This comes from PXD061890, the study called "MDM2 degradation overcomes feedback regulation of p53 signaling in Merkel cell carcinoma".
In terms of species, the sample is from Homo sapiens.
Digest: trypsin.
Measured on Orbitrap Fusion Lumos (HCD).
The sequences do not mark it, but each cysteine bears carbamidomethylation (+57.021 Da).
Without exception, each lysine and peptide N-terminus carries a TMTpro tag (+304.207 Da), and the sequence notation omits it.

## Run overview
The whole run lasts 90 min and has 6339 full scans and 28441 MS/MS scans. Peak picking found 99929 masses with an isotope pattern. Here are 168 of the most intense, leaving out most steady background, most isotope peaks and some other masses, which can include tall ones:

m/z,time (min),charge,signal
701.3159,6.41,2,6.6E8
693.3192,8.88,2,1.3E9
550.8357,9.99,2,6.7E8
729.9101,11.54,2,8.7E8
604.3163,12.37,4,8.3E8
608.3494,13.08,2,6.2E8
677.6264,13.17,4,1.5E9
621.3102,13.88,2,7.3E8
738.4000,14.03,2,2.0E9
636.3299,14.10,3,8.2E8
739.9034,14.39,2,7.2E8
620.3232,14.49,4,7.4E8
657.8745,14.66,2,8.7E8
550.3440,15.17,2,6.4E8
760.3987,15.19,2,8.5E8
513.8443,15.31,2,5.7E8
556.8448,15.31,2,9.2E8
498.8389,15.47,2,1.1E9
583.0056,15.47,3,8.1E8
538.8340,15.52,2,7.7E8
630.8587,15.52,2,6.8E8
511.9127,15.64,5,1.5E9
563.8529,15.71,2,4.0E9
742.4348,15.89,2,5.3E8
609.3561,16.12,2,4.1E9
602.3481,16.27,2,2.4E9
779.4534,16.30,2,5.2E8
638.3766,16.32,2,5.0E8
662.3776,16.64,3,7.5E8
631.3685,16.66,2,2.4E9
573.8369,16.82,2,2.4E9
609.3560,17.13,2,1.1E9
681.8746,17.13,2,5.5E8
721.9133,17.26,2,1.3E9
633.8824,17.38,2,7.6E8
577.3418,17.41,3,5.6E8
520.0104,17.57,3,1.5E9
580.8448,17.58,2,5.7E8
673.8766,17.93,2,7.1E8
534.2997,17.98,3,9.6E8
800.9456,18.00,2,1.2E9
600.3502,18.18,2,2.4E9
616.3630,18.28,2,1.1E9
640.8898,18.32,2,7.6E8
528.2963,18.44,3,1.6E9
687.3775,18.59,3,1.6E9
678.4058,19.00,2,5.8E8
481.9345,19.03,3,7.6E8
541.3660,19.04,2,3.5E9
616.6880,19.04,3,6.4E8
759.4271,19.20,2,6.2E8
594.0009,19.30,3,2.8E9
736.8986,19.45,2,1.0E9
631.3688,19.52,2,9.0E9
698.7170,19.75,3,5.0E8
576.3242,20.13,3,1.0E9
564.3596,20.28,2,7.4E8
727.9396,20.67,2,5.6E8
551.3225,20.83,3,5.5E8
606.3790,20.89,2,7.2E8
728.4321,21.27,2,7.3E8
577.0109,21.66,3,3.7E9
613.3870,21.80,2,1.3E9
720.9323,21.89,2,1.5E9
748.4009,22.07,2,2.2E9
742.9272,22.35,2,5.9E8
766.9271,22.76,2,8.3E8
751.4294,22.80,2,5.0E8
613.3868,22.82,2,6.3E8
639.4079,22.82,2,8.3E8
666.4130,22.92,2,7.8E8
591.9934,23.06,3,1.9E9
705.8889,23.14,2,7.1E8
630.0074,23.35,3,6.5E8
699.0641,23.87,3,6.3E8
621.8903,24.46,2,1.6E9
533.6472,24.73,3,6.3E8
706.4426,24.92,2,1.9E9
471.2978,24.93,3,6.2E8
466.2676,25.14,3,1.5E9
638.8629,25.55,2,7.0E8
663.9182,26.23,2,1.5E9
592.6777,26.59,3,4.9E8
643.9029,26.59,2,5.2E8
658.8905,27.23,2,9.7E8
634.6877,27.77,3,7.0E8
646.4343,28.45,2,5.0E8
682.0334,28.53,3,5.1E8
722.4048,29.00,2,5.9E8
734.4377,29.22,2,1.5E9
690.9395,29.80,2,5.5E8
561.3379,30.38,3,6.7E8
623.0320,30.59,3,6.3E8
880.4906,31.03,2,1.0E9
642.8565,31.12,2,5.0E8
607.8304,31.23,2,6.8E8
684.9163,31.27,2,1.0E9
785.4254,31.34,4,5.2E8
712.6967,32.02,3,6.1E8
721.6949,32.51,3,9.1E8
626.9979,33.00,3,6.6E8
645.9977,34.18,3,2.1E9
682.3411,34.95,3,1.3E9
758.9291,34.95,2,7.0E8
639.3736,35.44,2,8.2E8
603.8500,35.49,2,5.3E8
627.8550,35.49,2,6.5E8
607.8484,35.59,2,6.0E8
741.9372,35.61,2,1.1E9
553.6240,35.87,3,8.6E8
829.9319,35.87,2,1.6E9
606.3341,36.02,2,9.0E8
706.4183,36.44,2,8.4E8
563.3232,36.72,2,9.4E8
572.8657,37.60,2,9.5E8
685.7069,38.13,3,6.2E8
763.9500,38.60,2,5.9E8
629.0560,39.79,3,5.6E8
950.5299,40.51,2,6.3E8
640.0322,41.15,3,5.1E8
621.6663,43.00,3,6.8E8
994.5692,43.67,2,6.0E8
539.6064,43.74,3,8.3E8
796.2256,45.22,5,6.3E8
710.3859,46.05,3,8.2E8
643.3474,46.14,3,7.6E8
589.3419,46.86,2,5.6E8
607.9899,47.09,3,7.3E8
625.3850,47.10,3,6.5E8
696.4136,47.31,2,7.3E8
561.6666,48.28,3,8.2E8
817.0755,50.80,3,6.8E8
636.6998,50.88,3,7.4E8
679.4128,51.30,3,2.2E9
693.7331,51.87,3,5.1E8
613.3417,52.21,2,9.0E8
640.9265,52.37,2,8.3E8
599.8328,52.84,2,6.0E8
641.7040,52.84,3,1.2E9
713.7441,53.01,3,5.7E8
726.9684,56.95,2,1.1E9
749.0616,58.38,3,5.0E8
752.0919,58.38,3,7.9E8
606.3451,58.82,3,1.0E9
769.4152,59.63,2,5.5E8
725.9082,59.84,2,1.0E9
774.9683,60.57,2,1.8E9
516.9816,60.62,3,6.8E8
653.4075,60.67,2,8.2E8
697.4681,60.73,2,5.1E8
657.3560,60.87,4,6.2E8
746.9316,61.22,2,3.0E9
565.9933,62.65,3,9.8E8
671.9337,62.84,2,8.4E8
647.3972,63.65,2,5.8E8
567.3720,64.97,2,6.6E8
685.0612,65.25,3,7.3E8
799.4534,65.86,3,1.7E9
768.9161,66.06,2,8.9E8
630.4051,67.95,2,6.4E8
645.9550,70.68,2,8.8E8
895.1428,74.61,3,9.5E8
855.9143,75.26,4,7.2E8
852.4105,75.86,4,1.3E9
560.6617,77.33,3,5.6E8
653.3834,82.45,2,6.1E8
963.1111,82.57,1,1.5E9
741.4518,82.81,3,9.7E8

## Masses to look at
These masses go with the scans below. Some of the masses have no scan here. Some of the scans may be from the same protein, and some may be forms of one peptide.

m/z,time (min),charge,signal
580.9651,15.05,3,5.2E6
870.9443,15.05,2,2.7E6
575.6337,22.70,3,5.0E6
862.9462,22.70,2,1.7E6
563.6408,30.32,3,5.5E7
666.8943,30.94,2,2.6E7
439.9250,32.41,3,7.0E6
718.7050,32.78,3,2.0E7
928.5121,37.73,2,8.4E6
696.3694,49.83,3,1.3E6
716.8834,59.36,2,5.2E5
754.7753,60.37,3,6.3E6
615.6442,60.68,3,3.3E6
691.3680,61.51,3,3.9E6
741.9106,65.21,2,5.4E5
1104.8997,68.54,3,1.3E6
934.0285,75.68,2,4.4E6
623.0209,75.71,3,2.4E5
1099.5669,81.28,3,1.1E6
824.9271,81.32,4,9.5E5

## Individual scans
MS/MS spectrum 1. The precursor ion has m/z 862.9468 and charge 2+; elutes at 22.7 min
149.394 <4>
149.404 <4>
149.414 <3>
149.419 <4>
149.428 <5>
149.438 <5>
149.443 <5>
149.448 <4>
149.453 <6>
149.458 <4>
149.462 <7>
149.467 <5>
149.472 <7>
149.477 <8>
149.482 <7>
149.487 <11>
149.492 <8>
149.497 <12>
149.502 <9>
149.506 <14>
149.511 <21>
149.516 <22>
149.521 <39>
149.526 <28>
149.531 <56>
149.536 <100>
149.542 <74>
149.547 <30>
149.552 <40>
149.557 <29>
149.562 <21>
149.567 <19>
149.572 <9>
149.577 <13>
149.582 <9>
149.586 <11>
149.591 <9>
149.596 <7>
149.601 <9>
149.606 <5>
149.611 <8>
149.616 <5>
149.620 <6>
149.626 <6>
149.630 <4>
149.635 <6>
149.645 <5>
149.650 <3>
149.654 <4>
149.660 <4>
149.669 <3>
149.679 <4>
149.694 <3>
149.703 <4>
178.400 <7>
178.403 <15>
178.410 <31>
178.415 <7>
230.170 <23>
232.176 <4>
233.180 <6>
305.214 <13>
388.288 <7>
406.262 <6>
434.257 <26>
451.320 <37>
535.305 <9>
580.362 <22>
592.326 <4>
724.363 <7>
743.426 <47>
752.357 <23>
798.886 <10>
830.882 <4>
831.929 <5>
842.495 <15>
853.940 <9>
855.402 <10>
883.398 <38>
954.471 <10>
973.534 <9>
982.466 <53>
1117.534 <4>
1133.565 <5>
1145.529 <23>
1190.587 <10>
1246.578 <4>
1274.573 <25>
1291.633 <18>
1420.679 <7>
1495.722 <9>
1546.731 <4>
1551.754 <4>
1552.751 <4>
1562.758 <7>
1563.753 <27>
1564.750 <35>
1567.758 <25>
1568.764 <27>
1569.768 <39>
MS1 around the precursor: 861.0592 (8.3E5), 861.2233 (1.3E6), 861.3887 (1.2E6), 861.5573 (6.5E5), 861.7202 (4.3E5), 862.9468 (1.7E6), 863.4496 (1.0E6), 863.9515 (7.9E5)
Peak assignments: intact tag = 305.21; a1 = 406.26; b1 = 434.26; y1 = 451.32; b2 = 535.31; y2 = 580.36; b3 = 592.33; a4 = 724.36; y3 = 743.43; b4 = 752.36; y4 = 842.50; precursor-H2O²⁺ = 853.94; a5 = 855.40; b5 = 883.40; a6 = 954.47; y5 = 973.53; b6 = 982.47; a7 = 1117.53; y6 = 1133.57; b7 = 1145.53; y7 = 1190.59; a8 = 1246.58; b8 = 1274.57; y8 = 1291.63
Possible identities:
1. ETGCMVYEK, probability 0.99
Protein: Sodium-coupled neutral amino acid symporter 1 (SLC38A1, Q9H2H9)

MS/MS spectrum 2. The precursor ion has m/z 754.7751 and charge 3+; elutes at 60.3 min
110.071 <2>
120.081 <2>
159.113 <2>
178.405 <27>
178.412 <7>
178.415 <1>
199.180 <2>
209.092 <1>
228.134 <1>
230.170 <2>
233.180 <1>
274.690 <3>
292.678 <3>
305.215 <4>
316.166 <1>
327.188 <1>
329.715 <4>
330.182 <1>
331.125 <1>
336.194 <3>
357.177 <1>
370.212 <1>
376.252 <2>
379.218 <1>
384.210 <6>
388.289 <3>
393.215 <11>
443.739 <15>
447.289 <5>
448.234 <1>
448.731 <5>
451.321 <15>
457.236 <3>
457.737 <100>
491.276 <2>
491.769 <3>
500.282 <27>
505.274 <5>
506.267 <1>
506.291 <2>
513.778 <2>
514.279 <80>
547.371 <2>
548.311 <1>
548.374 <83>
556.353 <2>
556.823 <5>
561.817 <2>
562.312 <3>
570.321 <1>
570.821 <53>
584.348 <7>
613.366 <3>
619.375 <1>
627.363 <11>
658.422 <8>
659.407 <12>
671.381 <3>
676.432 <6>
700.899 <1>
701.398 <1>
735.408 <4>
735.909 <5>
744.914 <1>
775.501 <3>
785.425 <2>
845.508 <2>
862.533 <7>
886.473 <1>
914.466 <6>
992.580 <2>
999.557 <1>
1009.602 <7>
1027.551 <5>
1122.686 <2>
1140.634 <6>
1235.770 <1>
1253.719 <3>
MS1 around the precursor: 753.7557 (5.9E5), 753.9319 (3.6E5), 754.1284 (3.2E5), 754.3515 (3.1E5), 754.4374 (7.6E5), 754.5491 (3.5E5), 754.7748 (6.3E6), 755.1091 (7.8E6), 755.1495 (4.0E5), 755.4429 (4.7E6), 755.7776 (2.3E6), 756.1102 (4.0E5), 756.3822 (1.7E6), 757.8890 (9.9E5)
Peak assignments: imm(H) = 110.07; imm(F) = 120.08; internal VQ = 228.13; y2²⁺ = 274.69; b3²⁺ = 292.68; intact tag = 305.22; b4-H2O²⁺ = 327.19; internal SNE = 331.13; b4²⁺ = 336.19; internal NEI = 357.18; b1 = 376.25; b5-H2O²⁺ = 384.21; b5²⁺ = 393.22; b2 = 447.29; b6-H2O²⁺ = 448.73; y1 = 451.32; b6²⁺ = 457.74; b7-H2O²⁺ = 505.27; b7²⁺ = 514.28; y2 = 548.37; a3 = 556.35; b8-H2O²⁺ = 561.82; b8-NH3²⁺ = 562.31; b8²⁺ = 570.82; b3 = 584.35; b9²⁺ = 627.36; y3-H2O = 658.42; y3-NH3 = 659.41; b4 = 671.38; y3 = 676.43; b10²⁺ = 700.90; b10²⁺+i = 701.40; b11-H2O²⁺ = 735.41; b11-H2O²⁺+i = 735.91; y4 = 775.50; b5 = 785.43; y5-NH3 = 845.51; y5 = 862.53; a6 = 886.47; b6 = 914.47; y6-NH3 = 992.58; a7 = 999.56; y6 = 1009.60; b7 = 1027.55; y7 = 1122.69; b8 = 1140.63; y8 = 1235.77; b9 = 1253.72
Possible identities:
1. AAHSNEILIFSVQPK, probability 0.99
Protein: Kelch domain-containing protein 2 (KLHDC2, Q9Y2U9)

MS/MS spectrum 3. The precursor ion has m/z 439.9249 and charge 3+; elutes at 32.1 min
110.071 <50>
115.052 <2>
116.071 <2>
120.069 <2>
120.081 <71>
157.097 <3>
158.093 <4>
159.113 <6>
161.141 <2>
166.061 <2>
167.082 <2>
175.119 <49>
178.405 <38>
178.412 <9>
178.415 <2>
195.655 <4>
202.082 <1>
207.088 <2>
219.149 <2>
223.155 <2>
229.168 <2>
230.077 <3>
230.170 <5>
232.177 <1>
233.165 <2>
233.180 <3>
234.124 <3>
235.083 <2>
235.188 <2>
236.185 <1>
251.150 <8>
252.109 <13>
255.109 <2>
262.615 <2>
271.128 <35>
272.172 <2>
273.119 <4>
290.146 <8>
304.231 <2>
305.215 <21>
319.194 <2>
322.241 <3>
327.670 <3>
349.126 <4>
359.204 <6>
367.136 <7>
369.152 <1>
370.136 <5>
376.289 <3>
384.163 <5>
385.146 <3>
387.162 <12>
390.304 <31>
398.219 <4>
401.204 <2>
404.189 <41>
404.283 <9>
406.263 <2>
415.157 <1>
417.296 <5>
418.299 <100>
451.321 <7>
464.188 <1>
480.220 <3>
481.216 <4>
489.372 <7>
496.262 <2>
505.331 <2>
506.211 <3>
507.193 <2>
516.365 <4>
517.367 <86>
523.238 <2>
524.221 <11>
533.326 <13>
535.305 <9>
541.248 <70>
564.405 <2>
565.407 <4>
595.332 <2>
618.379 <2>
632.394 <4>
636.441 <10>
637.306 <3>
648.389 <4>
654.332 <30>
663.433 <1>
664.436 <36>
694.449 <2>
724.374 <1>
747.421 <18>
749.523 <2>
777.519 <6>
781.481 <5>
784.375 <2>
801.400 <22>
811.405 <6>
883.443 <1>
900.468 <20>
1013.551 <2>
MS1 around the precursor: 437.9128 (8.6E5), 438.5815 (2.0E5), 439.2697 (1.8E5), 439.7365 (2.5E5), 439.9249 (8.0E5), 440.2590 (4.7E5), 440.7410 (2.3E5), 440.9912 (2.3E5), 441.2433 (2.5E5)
Peak assignments: imm(H) = 110.07; imm(F) = 120.08; y1-NH3 = 158.09; y1 = 175.12; internal ND-CO = 202.08; internal LH-CO = 223.16; internal ND = 230.08; internal LH = 251.15; internal HN = 252.11; y4-NH3²⁺ = 262.62; y4²⁺ = 271.13; y2-NH3 = 273.12; y2 = 290.15; intact tag = 305.22; y5²⁺ = 327.67; internal HND = 367.14; y3-NH3 = 387.16; a1 = 390.30; internal FLH = 398.22; y6²⁺ = 401.20; y3 = 404.19; b1 = 418.30; internal LHND = 480.22; a2 = 489.37; b2 = 517.37; y4-H2O = 523.24; y4-NH3 = 524.22; y4 = 541.25; a3 = 636.44; y5-NH3 = 637.31; y5 = 654.33; b3 = 664.44; a4 = 749.52; b4 = 777.52; y6-NH3 = 784.38; y6 = 801.40; y7-NH3 = 883.44; y7 = 900.47
Possible identities:
1. IVFLHNDR, probability 0.99
Protein: Nucleolar protein 10 (NOL10, Q9BSC4)

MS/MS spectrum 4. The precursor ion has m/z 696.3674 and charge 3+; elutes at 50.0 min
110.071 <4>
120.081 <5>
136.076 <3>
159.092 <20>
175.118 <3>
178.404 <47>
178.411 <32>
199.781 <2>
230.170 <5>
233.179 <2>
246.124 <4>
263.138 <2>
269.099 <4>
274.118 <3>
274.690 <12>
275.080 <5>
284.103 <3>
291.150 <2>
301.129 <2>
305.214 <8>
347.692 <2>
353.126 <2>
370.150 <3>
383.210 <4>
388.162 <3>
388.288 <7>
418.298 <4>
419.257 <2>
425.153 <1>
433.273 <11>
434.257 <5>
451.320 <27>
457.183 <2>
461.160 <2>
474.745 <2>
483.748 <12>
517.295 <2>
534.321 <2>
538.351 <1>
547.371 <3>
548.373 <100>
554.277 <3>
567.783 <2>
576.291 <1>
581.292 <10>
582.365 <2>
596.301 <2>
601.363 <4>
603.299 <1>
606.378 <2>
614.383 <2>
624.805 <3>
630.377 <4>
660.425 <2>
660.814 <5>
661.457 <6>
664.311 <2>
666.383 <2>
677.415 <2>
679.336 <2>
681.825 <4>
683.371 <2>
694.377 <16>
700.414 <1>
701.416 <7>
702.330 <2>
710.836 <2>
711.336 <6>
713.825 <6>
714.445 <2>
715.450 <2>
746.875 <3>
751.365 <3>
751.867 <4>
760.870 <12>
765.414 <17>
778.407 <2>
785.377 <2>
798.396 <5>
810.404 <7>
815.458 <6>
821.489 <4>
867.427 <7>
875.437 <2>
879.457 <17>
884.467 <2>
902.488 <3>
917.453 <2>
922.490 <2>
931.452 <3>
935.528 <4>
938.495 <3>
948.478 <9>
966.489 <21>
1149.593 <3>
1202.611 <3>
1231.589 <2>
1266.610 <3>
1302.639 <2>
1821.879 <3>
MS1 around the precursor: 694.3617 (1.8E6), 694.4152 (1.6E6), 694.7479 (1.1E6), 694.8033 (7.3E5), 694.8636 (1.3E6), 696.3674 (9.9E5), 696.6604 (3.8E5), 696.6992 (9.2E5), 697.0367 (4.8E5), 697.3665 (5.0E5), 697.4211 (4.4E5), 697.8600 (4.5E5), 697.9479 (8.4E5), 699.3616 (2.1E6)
Peak assignments: imm(W) = 159.09; internal SW-CO = 246.12; internal SW = 274.12; y2²⁺ = 274.69; internal NC = 275.08; internal WN = 301.13; intact tag = 305.21; internal NSW-H2O = 370.15; internal NSW = 388.16; b1 = 434.26; y1 = 451.32; internal WNC = 461.16; b2-CH4SO = 517.30; y2 = 548.37; b2 = 581.29; b3-CH4SO = 630.38; y3 = 661.46; a3 = 666.38; b3 = 694.38; b4-CH4SO = 701.42; b4 = 765.41; b5-CH4SO = 815.46; y4 = 821.49; b5 = 879.46; b6-CH4SO = 902.49; y5 = 935.53; a6 = 938.50; b6-H2O = 948.48; b6 = 966.49; b8-CH4SO = 1202.61; b8 = 1266.61
Possible identities:
1. EM[Oxidation]LANSWNCLPK, probability 0.99
Protein: Kelch domain-containing protein 2 (KLHDC2, Q9Y2U9)

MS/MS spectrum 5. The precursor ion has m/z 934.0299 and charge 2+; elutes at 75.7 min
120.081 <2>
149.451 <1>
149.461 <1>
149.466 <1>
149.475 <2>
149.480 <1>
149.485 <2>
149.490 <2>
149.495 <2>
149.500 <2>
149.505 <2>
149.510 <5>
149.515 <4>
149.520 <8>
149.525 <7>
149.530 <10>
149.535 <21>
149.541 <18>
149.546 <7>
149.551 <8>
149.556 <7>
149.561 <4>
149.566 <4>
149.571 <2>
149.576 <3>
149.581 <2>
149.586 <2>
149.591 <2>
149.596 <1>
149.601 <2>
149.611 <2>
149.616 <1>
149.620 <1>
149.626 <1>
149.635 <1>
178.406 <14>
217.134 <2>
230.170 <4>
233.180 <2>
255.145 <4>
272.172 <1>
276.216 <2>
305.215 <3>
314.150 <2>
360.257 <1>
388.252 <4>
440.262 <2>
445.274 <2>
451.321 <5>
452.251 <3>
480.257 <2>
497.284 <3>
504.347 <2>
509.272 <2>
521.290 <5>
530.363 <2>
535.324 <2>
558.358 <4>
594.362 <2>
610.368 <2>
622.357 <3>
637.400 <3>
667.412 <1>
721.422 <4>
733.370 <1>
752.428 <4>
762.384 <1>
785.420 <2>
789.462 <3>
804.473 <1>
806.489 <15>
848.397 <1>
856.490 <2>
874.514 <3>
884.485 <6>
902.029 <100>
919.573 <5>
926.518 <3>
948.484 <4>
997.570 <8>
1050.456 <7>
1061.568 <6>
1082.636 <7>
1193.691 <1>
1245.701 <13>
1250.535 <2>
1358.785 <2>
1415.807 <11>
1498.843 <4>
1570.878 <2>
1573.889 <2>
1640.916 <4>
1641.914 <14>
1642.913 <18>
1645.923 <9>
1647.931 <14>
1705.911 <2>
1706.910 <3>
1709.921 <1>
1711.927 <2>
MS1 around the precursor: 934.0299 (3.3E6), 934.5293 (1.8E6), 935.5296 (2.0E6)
Peak assignments: y2-NH3 = 255.15; y2 = 272.17; intact tag = 305.22; y4 = 440.26; b2-CH4SO = 445.27; b1 = 452.25; y5-NH3 = 480.26; y5 = 497.28; b2 = 509.27; b3-CH4SO = 558.36; a3 = 594.36; y6 = 610.37; b3 = 622.36; b4-CH4SO = 721.42; b4 = 785.42; y8-NH3 = 789.46; y8 = 806.49; b5-CH4SO = 884.49; precursor-CH4SO²⁺ = 902.03; y9 = 919.57; b5 = 948.48; b6-CH4SO = 997.57; b6 = 1061.57; y10 = 1082.64; b8-CH4SO = 1193.69; y11 = 1245.70; y12 = 1358.79; y13 = 1415.81
Possible identities:
1. M[Oxidation]GIYYIPVLGPAPR, probability 0.99
Protein: Nucleolar protein 10 (NOL10, Q9BSC4)

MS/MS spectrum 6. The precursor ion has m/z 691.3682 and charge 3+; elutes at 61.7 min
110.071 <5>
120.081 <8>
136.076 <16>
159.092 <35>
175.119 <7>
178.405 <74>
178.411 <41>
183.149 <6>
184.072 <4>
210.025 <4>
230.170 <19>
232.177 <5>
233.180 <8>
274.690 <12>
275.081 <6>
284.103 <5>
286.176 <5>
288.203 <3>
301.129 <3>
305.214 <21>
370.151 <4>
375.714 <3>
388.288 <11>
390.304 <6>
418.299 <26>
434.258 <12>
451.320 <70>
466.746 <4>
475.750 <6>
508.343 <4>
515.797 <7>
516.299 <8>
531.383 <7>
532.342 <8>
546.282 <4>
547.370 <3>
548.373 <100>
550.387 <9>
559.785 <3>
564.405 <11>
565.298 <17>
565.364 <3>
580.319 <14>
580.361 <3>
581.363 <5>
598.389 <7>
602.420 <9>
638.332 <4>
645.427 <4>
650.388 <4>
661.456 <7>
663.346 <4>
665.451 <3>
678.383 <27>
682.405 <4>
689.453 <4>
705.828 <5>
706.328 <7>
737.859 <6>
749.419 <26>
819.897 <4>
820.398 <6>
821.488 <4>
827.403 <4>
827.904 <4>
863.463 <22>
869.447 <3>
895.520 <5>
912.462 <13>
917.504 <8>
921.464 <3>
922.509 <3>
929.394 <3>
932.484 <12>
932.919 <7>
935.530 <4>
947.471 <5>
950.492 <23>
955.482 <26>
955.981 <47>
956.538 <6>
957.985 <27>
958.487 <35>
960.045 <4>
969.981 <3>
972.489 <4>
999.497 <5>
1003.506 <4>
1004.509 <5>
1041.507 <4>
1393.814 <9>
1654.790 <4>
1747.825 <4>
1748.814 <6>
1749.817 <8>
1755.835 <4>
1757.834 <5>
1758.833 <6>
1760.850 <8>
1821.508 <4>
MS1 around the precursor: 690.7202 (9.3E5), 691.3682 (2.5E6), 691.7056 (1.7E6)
Peak assignments: imm(W) = 159.09; y2²⁺ = 274.69; intact tag = 305.21; b1 = 434.26; y1 = 451.32; y2 = 548.37; b2 = 565.30; a3 = 650.39; y3 = 661.46; b3 = 678.38; b4 = 749.42; y4 = 821.49; b5 = 863.46; b6-H2O = 932.48; y5 = 935.53; b6 = 950.49
Possible identities:
1. EMLANSWNCLPK picked at isotope +1, probability 0.85
2. something else, probability 0.15
Protein: Kelch domain-containing protein 2 (KLHDC2, Q9Y2U9)

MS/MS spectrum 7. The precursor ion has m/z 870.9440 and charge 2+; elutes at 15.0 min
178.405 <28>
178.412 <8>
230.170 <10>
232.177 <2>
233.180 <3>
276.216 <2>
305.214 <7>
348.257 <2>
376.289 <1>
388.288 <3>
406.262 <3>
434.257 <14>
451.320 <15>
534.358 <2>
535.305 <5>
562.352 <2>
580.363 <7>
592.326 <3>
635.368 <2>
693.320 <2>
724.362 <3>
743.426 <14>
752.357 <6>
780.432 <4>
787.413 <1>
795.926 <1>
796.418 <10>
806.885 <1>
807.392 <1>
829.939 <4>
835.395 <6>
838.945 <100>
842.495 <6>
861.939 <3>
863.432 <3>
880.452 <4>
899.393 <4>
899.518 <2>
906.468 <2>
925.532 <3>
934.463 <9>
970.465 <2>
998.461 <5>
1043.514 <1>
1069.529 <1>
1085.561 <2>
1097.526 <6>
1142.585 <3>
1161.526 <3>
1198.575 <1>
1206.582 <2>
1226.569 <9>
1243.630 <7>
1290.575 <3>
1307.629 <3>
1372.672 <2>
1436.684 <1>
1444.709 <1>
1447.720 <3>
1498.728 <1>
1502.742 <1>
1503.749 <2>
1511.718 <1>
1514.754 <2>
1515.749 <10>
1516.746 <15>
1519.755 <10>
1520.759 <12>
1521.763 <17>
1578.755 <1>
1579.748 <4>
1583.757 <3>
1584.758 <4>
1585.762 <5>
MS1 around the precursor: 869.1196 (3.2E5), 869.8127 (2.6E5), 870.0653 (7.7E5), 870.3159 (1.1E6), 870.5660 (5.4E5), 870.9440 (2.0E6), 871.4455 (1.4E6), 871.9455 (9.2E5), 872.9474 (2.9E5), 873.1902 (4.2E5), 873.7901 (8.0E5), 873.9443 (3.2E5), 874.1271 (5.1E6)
Relative to scan 1, the neutral mass is about 15.99 Da heavier. The peaks in common include that scan's b1, b2, b3, b4, y1, y2, y3 and y4. Moved by the same mass: scan 1's b5 to 899.39, b6 to 998.46, b7 to 1161.53, b8 to 1290.58, y7 to 1206.58.
Peak assignments: intact tag = 305.21; a1 = 406.26; b1 = 434.26; y1 = 451.32; b2 = 535.31; y2-H2O = 562.35; y2 = 580.36; b3 = 592.33; a4 = 724.36; y3 = 743.43; b4 = 752.36; b5-CH4SO = 835.40; precursor-CH4SO²⁺ = 838.95; y4 = 842.50; precursor-H2O²⁺ = 861.94; b5 = 899.39; y5-CH4SO = 925.53; b6-CH4SO = 934.46; a6 = 970.47; b6 = 998.46; y6-CH4SO = 1085.56; b7-CH4SO = 1097.53; y7-CH4SO = 1142.59; b7 = 1161.53; y7 = 1206.58; b8-CH4SO = 1226.57; y8-CH4SO = 1243.63; b8 = 1290.58; y8 = 1307.63
Possible identities:
1. ETGCM[Oxidation]VYEK, probability 0.99
Protein: Sodium-coupled neutral amino acid symporter 1 (SLC38A1, Q9H2H9)

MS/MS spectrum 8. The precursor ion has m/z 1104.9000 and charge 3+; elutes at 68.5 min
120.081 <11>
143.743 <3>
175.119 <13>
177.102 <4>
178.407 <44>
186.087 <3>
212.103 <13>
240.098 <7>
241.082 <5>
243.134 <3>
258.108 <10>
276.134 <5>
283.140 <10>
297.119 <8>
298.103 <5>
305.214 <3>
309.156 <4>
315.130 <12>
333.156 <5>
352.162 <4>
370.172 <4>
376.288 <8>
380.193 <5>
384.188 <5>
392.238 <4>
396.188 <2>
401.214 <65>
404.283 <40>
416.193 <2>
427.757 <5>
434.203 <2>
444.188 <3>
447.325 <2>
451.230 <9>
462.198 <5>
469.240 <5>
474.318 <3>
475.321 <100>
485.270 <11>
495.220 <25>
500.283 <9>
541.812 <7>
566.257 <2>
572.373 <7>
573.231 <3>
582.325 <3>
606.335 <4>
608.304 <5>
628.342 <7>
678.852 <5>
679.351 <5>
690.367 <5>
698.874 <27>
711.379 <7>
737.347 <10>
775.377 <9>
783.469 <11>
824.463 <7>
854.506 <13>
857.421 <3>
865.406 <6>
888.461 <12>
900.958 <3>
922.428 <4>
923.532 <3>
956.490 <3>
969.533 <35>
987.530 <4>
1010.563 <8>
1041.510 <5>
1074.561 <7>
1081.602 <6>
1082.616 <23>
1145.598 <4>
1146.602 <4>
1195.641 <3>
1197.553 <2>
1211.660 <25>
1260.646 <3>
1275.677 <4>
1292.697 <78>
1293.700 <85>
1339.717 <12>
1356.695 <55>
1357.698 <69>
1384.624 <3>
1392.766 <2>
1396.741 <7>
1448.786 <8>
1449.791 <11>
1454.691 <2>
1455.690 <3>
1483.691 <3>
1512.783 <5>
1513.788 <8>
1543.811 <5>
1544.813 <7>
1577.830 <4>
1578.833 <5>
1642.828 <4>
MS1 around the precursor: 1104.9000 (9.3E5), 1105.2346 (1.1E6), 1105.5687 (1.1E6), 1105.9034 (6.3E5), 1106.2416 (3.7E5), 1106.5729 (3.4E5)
Peak assignments: imm(F) = 120.08; y1 = 175.12; internal NA = 186.09; internal PN = 212.10; internal EQ-H2O = 240.10; internal LE = 243.13; internal EQ = 258.11; internal FQ = 276.13; internal PNA = 283.14; internal EQG-H2O = 297.12; intact tag = 305.21; internal PPN = 309.16; internal EQG = 315.13; internal QGF = 333.16; internal PNAS = 370.17; a1 = 376.29; internal APPN = 380.19; y3-NH3 = 384.19; y3 = 401.21; b1 = 404.28; a2 = 447.33; internal EQGF = 462.20; internal PNASV = 469.24; b2 = 475.32; internal PPNAD = 495.22; y4 = 500.28; b3 = 572.37; internal PNASVI = 582.33; internal PPNADL = 608.30; y5 = 628.34; y12²⁺ = 678.85; y12²⁺+i = 679.35; y6-CH4SO = 711.38; y6 = 775.38; b5 = 783.47; y7-CH4SO = 824.46; b6 = 854.51; y7 = 888.46; y8-CH4SO = 923.53; b7 = 969.53; y8 = 987.53; y9-CH4SO = 1010.56; y9 = 1074.56; y10-CH4SO = 1081.60; b8 = 1082.62; y10 = 1145.60; y10+i = 1146.60; y11-CH4SO = 1195.64; b9 = 1211.66; y12-CH4SO = 1292.70; y12-CH4SO+i = 1293.70; b10 = 1339.72; y12 = 1356.70; y12+i = 1357.70; b11 = 1396.74; y14-CH4SO = 1448.79; y14-CH4SO+i = 1449.79; y14 = 1512.78; y14+i = 1513.79; b12 = 1543.81; b12+i = 1544.81; y15-CH4SO = 1577.83; y15-CH4SO+i = 1578.83
Possible identities:
1. VAPPNADLEQGFQEGVPNASVIM[Oxidation]QVPER, probability 0.99
Protein: Mitochondrial fission factor (MFF, Q9GZY8)

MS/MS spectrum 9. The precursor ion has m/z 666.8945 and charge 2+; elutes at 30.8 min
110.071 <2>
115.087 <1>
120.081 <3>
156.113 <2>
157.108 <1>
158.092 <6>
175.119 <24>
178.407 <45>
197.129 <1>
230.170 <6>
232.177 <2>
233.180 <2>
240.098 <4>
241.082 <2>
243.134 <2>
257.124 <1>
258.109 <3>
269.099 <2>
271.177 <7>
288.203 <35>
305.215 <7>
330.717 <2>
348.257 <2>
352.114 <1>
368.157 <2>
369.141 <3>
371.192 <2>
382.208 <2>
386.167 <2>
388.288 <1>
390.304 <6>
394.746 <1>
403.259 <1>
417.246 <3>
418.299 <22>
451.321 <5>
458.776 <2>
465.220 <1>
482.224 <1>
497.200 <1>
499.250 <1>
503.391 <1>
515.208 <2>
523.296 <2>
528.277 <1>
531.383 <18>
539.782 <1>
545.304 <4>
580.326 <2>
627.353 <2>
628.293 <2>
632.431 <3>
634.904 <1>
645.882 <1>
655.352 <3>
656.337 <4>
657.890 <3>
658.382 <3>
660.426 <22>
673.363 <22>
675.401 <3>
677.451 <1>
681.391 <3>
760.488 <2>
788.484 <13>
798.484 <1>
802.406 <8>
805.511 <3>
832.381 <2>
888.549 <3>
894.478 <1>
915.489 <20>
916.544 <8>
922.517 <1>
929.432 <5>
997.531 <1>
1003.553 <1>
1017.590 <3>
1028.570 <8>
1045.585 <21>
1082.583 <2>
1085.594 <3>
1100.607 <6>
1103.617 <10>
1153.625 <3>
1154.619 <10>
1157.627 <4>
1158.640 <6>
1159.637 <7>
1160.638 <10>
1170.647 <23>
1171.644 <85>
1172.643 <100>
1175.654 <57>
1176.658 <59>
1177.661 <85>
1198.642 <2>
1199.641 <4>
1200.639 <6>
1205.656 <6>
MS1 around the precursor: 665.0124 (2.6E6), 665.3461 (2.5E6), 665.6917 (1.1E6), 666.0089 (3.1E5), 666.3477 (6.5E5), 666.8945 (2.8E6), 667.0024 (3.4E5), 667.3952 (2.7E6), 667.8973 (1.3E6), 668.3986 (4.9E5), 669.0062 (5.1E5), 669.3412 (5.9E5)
Peak assignments: y1-H2O = 157.11; y1-NH3 = 158.09; y1 = 175.12; y2-NH3 = 271.18; y2 = 288.20; intact tag = 305.22; internal EQQ-H2O = 368.16; internal LEQ = 371.19; internal EQQ = 386.17; a1 = 390.30; y3 = 417.25; b1 = 418.30; internal LEQQ = 499.25; a2 = 503.39; internal EQQE = 515.21; y4-NH3 = 528.28; b2 = 531.38; y4 = 545.30; a3 = 632.43; y5-H2O = 655.35; y5-NH3 = 656.34; precursor-H2O²⁺ = 657.89; precursor-NH3²⁺ = 658.38; b3 = 660.43; y5 = 673.36; a4 = 760.49; b4 = 788.48; y6 = 802.41; a5 = 888.55; y7 = 915.49; b5 = 916.54; a6 = 1017.59; b6 = 1045.59
Possible identities:
1. LLEQQELR, probability 0.99
Protein: Nucleolar protein 10 (NOL10, Q9BSC4)

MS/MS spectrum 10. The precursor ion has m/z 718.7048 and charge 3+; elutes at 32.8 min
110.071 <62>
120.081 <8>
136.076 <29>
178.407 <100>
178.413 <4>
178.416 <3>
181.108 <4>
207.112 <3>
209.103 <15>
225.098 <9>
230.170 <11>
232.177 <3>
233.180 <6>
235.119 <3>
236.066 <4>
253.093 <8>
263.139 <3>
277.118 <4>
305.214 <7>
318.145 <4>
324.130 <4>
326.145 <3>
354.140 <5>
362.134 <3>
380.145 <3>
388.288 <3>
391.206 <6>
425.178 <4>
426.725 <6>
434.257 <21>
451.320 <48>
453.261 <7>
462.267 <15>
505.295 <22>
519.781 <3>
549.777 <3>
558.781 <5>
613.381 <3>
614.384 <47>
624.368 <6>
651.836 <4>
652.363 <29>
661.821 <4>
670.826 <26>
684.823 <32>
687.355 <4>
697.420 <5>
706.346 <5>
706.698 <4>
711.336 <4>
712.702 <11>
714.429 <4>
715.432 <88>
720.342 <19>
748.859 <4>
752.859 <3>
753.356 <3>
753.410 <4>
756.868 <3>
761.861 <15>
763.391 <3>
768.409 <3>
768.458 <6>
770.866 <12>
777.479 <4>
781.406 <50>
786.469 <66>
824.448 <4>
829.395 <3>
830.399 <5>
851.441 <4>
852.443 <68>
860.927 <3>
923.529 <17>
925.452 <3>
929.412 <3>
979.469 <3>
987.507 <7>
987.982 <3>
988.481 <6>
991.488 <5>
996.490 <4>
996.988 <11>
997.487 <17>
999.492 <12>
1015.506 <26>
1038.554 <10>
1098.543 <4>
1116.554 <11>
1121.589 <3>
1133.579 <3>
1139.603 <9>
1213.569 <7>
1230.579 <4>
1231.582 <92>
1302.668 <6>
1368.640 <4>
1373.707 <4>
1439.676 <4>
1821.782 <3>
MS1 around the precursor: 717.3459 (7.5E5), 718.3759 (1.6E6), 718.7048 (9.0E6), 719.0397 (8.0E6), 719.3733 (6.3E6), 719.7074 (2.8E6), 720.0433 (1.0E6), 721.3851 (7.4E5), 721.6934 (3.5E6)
Peak assignments: imm(H) = 110.07; imm(F) = 120.08; imm(Y) = 136.08; internal HA-CO = 181.11; internal HA = 209.10; internal DH-CO = 225.10; internal DH = 253.09; internal FE = 277.12; intact tag = 305.21; internal DHA = 324.13; internal TDH = 354.14; internal YTD-H2O = 362.13; internal YTD = 380.15; internal TDHA = 425.18; b1 = 434.26; y1 = 451.32; y5-H2O²⁺ = 453.26; y5²⁺ = 462.27; b2 = 505.30; y6²⁺ = 519.78; y2 = 614.38; a3 = 624.37; y8²⁺ = 651.84; b3 = 652.36; b9²⁺ = 684.82; y9²⁺ = 687.36; y3-H2O = 697.42; b10-H2O²⁺ = 711.34; precursor-H2O³⁺ = 712.70; y3 = 715.43; b10²⁺ = 720.34; a4 = 753.41; b11-H2O²⁺ = 761.86; b4-H2O = 763.39; y4-H2O = 768.46; b11²⁺ = 770.87; b4 = 781.41; y4 = 786.47; a5 = 824.45; b5 = 852.44; y12²⁺ = 860.93; y5 = 923.53; a6 = 987.51; b6-H2O = 997.49; b6 = 1015.51; y6 = 1038.55; b7-H2O = 1098.54; b7 = 1116.55; y7-H2O = 1121.59; y7 = 1139.60; b8-H2O = 1213.57; b8 = 1231.58; y8 = 1302.67; b9 = 1368.64; y9 = 1373.71; b10 = 1439.68
Possible identities:
1. EAFEAYTDHATYK, probability 0.99
Protein: Plexin-B2 (PLXNB2, O15031)

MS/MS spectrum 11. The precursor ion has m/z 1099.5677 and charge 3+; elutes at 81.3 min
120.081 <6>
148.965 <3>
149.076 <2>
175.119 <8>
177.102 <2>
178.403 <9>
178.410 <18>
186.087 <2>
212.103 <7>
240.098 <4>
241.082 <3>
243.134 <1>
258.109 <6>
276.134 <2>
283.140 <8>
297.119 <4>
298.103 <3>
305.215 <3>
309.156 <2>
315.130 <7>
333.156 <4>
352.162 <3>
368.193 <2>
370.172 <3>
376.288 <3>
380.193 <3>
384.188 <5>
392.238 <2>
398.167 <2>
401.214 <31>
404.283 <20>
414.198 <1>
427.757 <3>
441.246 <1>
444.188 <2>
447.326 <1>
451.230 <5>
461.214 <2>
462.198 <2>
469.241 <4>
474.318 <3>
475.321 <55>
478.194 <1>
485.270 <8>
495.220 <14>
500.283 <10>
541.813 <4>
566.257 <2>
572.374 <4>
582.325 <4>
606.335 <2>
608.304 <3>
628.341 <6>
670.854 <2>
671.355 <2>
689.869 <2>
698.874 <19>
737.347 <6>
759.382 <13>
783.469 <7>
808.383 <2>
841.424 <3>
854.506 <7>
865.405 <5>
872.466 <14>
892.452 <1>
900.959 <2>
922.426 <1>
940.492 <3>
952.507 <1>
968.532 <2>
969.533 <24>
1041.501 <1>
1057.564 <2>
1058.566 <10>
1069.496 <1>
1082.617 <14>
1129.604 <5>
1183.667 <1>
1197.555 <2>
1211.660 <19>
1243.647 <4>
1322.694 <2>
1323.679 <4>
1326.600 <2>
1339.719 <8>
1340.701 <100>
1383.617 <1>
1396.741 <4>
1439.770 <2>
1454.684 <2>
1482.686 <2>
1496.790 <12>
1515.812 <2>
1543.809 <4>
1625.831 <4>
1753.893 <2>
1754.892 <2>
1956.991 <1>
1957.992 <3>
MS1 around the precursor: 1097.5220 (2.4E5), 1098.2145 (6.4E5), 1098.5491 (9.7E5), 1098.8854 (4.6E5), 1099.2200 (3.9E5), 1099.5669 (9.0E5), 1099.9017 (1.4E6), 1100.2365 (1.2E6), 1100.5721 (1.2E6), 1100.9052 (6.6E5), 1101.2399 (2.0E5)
Compared with scan 8, the neutral mass is about 16.00 Da lighter. Shared peaks include that scan's b9, b10, b11, b12, y1, y3, y4 and y5. Moved by the same mass: that scan's y6 to 759.38, y7 to 872.47, y9 to 1058.57, y10 to 1129.60, y12 to 1340.70.
Peak assignments: imm(F) = 120.08; y1 = 175.12; internal NA = 186.09; internal PN = 212.10; internal EQ-H2O = 240.10; internal LE = 243.13; internal EQ = 258.11; internal FQ = 276.13; internal PNA = 283.14; internal EQG-H2O = 297.12; intact tag = 305.22; internal PPN = 309.16; internal EQG = 315.13; internal QGF = 333.16; internal GVPN = 368.19; internal PNAS = 370.17; a1 = 376.29; y6²⁺ = 380.19; y3-NH3 = 384.19; internal PNAD = 398.17; y3 = 401.21; b1 = 404.28; internal NADL = 414.20; a2 = 447.33; internal QGFQ = 461.21; internal EQGF = 462.20; internal PNASV = 469.24; b2 = 475.32; internal PPNAD = 495.22; y4 = 500.28; b3 = 572.37; internal PNASVI = 582.33; internal PPNADL = 608.30; y5 = 628.34; y12²⁺ = 670.85; y12²⁺+i = 671.36; y6 = 759.38; b5 = 783.47; b6 = 854.51; y7 = 872.47; b7-NH3 = 952.51; b7 = 969.53; y9 = 1058.57; b8 = 1082.62; y10 = 1129.60; a9 = 1183.67; b9 = 1211.66; y11 = 1243.65; b10-NH3 = 1322.69; y12-NH3 = 1323.68; b10 = 1339.72; y12 = 1340.70; b11 = 1396.74; y13 = 1439.77; y14 = 1496.79; a12 = 1515.81; b12 = 1543.81; y15 = 1625.83; y16 = 1753.89; y16+i = 1754.89; b16 = 1956.99; y18 = 1957.99
Possible identities:
1. VAPPNADLEQGFQEGVPNASVIMQVPER, probability 0.99
Protein: Mitochondrial fission factor (MFF, Q9GZY8)

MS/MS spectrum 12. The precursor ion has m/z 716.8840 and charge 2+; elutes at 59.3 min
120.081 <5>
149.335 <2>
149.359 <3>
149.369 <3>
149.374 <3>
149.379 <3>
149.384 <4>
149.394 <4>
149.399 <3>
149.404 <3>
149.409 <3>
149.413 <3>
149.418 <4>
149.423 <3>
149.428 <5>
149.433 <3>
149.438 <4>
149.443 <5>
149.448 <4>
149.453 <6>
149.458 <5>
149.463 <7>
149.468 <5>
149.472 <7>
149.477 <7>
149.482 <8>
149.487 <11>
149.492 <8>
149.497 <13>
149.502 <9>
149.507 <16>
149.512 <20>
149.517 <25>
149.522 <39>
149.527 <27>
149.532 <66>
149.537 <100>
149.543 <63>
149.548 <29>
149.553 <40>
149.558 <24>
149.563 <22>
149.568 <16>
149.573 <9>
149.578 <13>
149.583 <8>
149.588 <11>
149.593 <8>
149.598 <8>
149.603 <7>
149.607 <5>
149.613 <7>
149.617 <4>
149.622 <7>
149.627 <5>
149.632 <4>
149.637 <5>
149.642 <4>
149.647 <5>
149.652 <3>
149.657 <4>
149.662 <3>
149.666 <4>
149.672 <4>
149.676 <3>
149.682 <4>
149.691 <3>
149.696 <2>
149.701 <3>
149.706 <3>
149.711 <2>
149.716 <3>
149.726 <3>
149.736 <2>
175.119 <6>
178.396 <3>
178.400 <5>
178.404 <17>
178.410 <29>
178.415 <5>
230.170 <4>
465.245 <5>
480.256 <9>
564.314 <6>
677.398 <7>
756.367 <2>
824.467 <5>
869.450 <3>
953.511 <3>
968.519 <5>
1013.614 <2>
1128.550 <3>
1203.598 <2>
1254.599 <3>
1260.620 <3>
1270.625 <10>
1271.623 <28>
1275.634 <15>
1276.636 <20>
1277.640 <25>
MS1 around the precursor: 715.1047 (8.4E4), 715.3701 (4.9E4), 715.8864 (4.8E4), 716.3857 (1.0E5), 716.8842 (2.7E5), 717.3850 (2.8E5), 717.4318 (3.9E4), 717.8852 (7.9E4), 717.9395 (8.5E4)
Peak assignments: imm(F) = 120.08; y1 = 175.12; b1 = 465.25; y4 = 480.26; b2 = 564.31; b3 = 677.40; y6 = 756.37; b4 = 824.47; y7 = 869.45; b5 = 953.51; y8 = 968.52
Possible identities:
1. CVLFETFGR, probability 0.90
Protein: tRNA-dihydrouridine(47) synthase [NAD(P)(+)]-like (DUS3L, Q96G46)

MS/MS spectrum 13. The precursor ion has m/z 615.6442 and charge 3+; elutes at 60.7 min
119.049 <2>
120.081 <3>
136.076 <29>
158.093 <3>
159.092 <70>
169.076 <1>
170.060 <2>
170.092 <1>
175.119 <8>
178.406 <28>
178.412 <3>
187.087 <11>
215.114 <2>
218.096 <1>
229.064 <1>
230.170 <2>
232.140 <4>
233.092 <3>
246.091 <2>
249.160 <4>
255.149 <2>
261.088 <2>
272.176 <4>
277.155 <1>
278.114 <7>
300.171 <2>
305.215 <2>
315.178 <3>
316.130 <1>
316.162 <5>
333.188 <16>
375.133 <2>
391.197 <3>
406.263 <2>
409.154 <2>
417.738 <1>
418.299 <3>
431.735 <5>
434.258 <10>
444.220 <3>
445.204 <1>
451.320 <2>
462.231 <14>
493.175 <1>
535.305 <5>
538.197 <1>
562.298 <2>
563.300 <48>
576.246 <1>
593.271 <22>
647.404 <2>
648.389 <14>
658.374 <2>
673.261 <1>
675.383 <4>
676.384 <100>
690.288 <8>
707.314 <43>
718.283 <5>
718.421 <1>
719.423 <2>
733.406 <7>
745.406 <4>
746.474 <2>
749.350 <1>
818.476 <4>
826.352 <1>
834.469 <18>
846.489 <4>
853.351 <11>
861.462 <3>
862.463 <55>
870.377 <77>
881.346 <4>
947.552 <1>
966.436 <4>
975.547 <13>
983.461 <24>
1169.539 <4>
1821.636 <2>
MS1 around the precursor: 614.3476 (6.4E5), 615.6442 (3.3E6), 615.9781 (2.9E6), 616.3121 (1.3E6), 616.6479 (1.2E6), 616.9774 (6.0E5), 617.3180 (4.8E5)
Peak assignments: imm(Y) = 136.08; y1-NH3 = 158.09; imm(W) = 159.09; y1 = 175.12; y2-NH3 = 215.11; internal NM-CO = 218.10; y2 = 232.14; internal NM = 246.09; internal IY-CO = 249.16; internal ME = 261.09; internal LW-CO = 272.18; internal IY = 277.16; internal YN = 278.11; internal LW = 300.17; intact tag = 305.22; y3-H2O = 315.18; y3-NH3 = 316.16; y3 = 333.19; internal NME = 375.13; internal IYN = 391.20; a1 = 406.26; internal YNM = 409.15; b1 = 434.26; y4-H2O = 444.22; y4-NH3 = 445.20; y4 = 462.23; a2 = 535.31; internal YNME = 538.20; b2 = 563.30; y5-NH3 = 576.25; y5 = 593.27; a3 = 648.39; b3-H2O = 658.37; b3 = 676.38; y6-NH3 = 690.29; y6 = 707.31; a4 = 834.47; y7-NH3 = 853.35; b4 = 862.46; y7 = 870.38; a5 = 947.55; y8-NH3 = 966.44; b5 = 975.55; y8 = 983.46; y9 = 1169.54
Possible identities:
1. EELWIYNMETGR, probability 0.99
Protein: Kelch domain-containing protein 2 (KLHDC2, Q9Y2U9)

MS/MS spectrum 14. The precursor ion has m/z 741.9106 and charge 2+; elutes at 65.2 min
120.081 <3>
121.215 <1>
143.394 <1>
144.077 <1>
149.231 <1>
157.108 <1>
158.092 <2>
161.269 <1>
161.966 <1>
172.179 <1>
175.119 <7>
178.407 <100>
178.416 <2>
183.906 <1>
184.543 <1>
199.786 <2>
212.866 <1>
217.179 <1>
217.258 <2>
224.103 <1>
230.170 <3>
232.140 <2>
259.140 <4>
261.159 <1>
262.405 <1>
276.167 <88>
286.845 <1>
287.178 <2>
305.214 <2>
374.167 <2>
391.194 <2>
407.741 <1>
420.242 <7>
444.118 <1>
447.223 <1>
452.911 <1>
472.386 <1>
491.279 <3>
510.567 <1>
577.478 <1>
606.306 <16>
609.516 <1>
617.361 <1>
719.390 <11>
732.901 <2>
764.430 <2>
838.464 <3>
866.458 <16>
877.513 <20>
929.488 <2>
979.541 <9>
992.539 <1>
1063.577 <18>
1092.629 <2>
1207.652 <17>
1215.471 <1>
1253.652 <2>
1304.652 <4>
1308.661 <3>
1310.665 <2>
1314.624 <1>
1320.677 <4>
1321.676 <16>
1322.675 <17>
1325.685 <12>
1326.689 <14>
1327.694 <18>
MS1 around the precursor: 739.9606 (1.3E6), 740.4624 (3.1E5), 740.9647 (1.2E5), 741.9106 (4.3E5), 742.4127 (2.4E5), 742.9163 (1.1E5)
Peak assignments: imm(F) = 120.08; y1-H2O = 157.11; y1-NH3 = 158.09; y1 = 175.12; y2-NH3 = 259.14; internal LF = 261.16; y2 = 276.17; intact tag = 305.21; y3-NH3 = 374.17; y3 = 391.19; b1 = 420.24; internal ADLF = 447.22; b2 = 491.28; b3 = 606.31; y5 = 617.36; b4 = 719.39; precursor-H2O²⁺ = 732.90; y6 = 764.43; a5 = 838.46; b5 = 866.46; y7 = 877.51; b6 = 979.54; y8 = 992.54; y9 = 1063.58; b7 = 1092.63; b8 = 1207.65
Possible identities:
1. DADLFLLDTR, probability 0.99
Protein: Bone morphogenetic protein 5 (BMP5, P22003)

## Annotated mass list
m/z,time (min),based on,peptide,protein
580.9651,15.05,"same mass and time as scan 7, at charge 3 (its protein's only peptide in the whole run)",ETGCM[Oxidation]VYEK,SLC38A1 (rests on one peptide)
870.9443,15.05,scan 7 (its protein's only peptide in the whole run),ETGCM[Oxidation]VYEK,SLC38A1 (rests on one peptide)
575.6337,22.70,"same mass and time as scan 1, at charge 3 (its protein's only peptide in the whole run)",ETGCMVYEK,SLC38A1 (rests on one peptide)
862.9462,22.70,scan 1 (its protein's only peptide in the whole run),ETGCMVYEK,SLC38A1 (rests on one peptide)
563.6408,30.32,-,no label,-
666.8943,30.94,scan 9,LLEQQELR,NOL10
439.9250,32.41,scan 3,IVFLHNDR,NOL10
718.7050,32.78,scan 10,EAFEAYTDHATYK,PLXNB2
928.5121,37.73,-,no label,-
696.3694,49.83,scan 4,EM[Oxidation]LANSWNCLPK,KLHDC2
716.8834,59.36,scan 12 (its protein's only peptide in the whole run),CVLFETFGR,DUS3L (rests on one peptide)
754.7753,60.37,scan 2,AAHSNEILIFSVQPK,KLHDC2
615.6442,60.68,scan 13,EELWIYNMETGR,KLHDC2
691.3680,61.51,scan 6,EMLANSWNCLPK picked at isotope +1,KLHDC2
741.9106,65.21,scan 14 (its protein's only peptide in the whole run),DADLFLLDTR,BMP5 (rests on one peptide)
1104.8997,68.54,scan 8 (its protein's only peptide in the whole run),VAPPNADLEQGFQEGVPNASVIM[Oxidation]QVPER,MFF (rests on one peptide)
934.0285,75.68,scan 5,M[Oxidation]GIYYIPVLGPAPR,NOL10
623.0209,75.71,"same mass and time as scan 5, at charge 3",M[Oxidation]GIYYIPVLGPAPR,NOL10
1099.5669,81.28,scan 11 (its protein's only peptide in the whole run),VAPPNADLEQGFQEGVPNASVIMQVPER,MFF (rests on one peptide)
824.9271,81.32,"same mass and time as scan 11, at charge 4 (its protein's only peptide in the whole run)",VAPPNADLEQGFQEGVPNASVIMQVPER,MFF (rests on one peptide)

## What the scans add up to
- Scans 2, 4, 6 and 13: 3 peptides of Kelch domain-containing protein 2 (KLHDC2, Q9Y2U9). These scans cover residues 66-77, 348-362 and 377-388 of its 406 residues.
- Scans 3, 5 and 9: 3 peptides of Nucleolar protein 10 (NOL10, Q9BSC4). These scans cover residues 110-117, 336-349 and 523-530 of its 688 residues.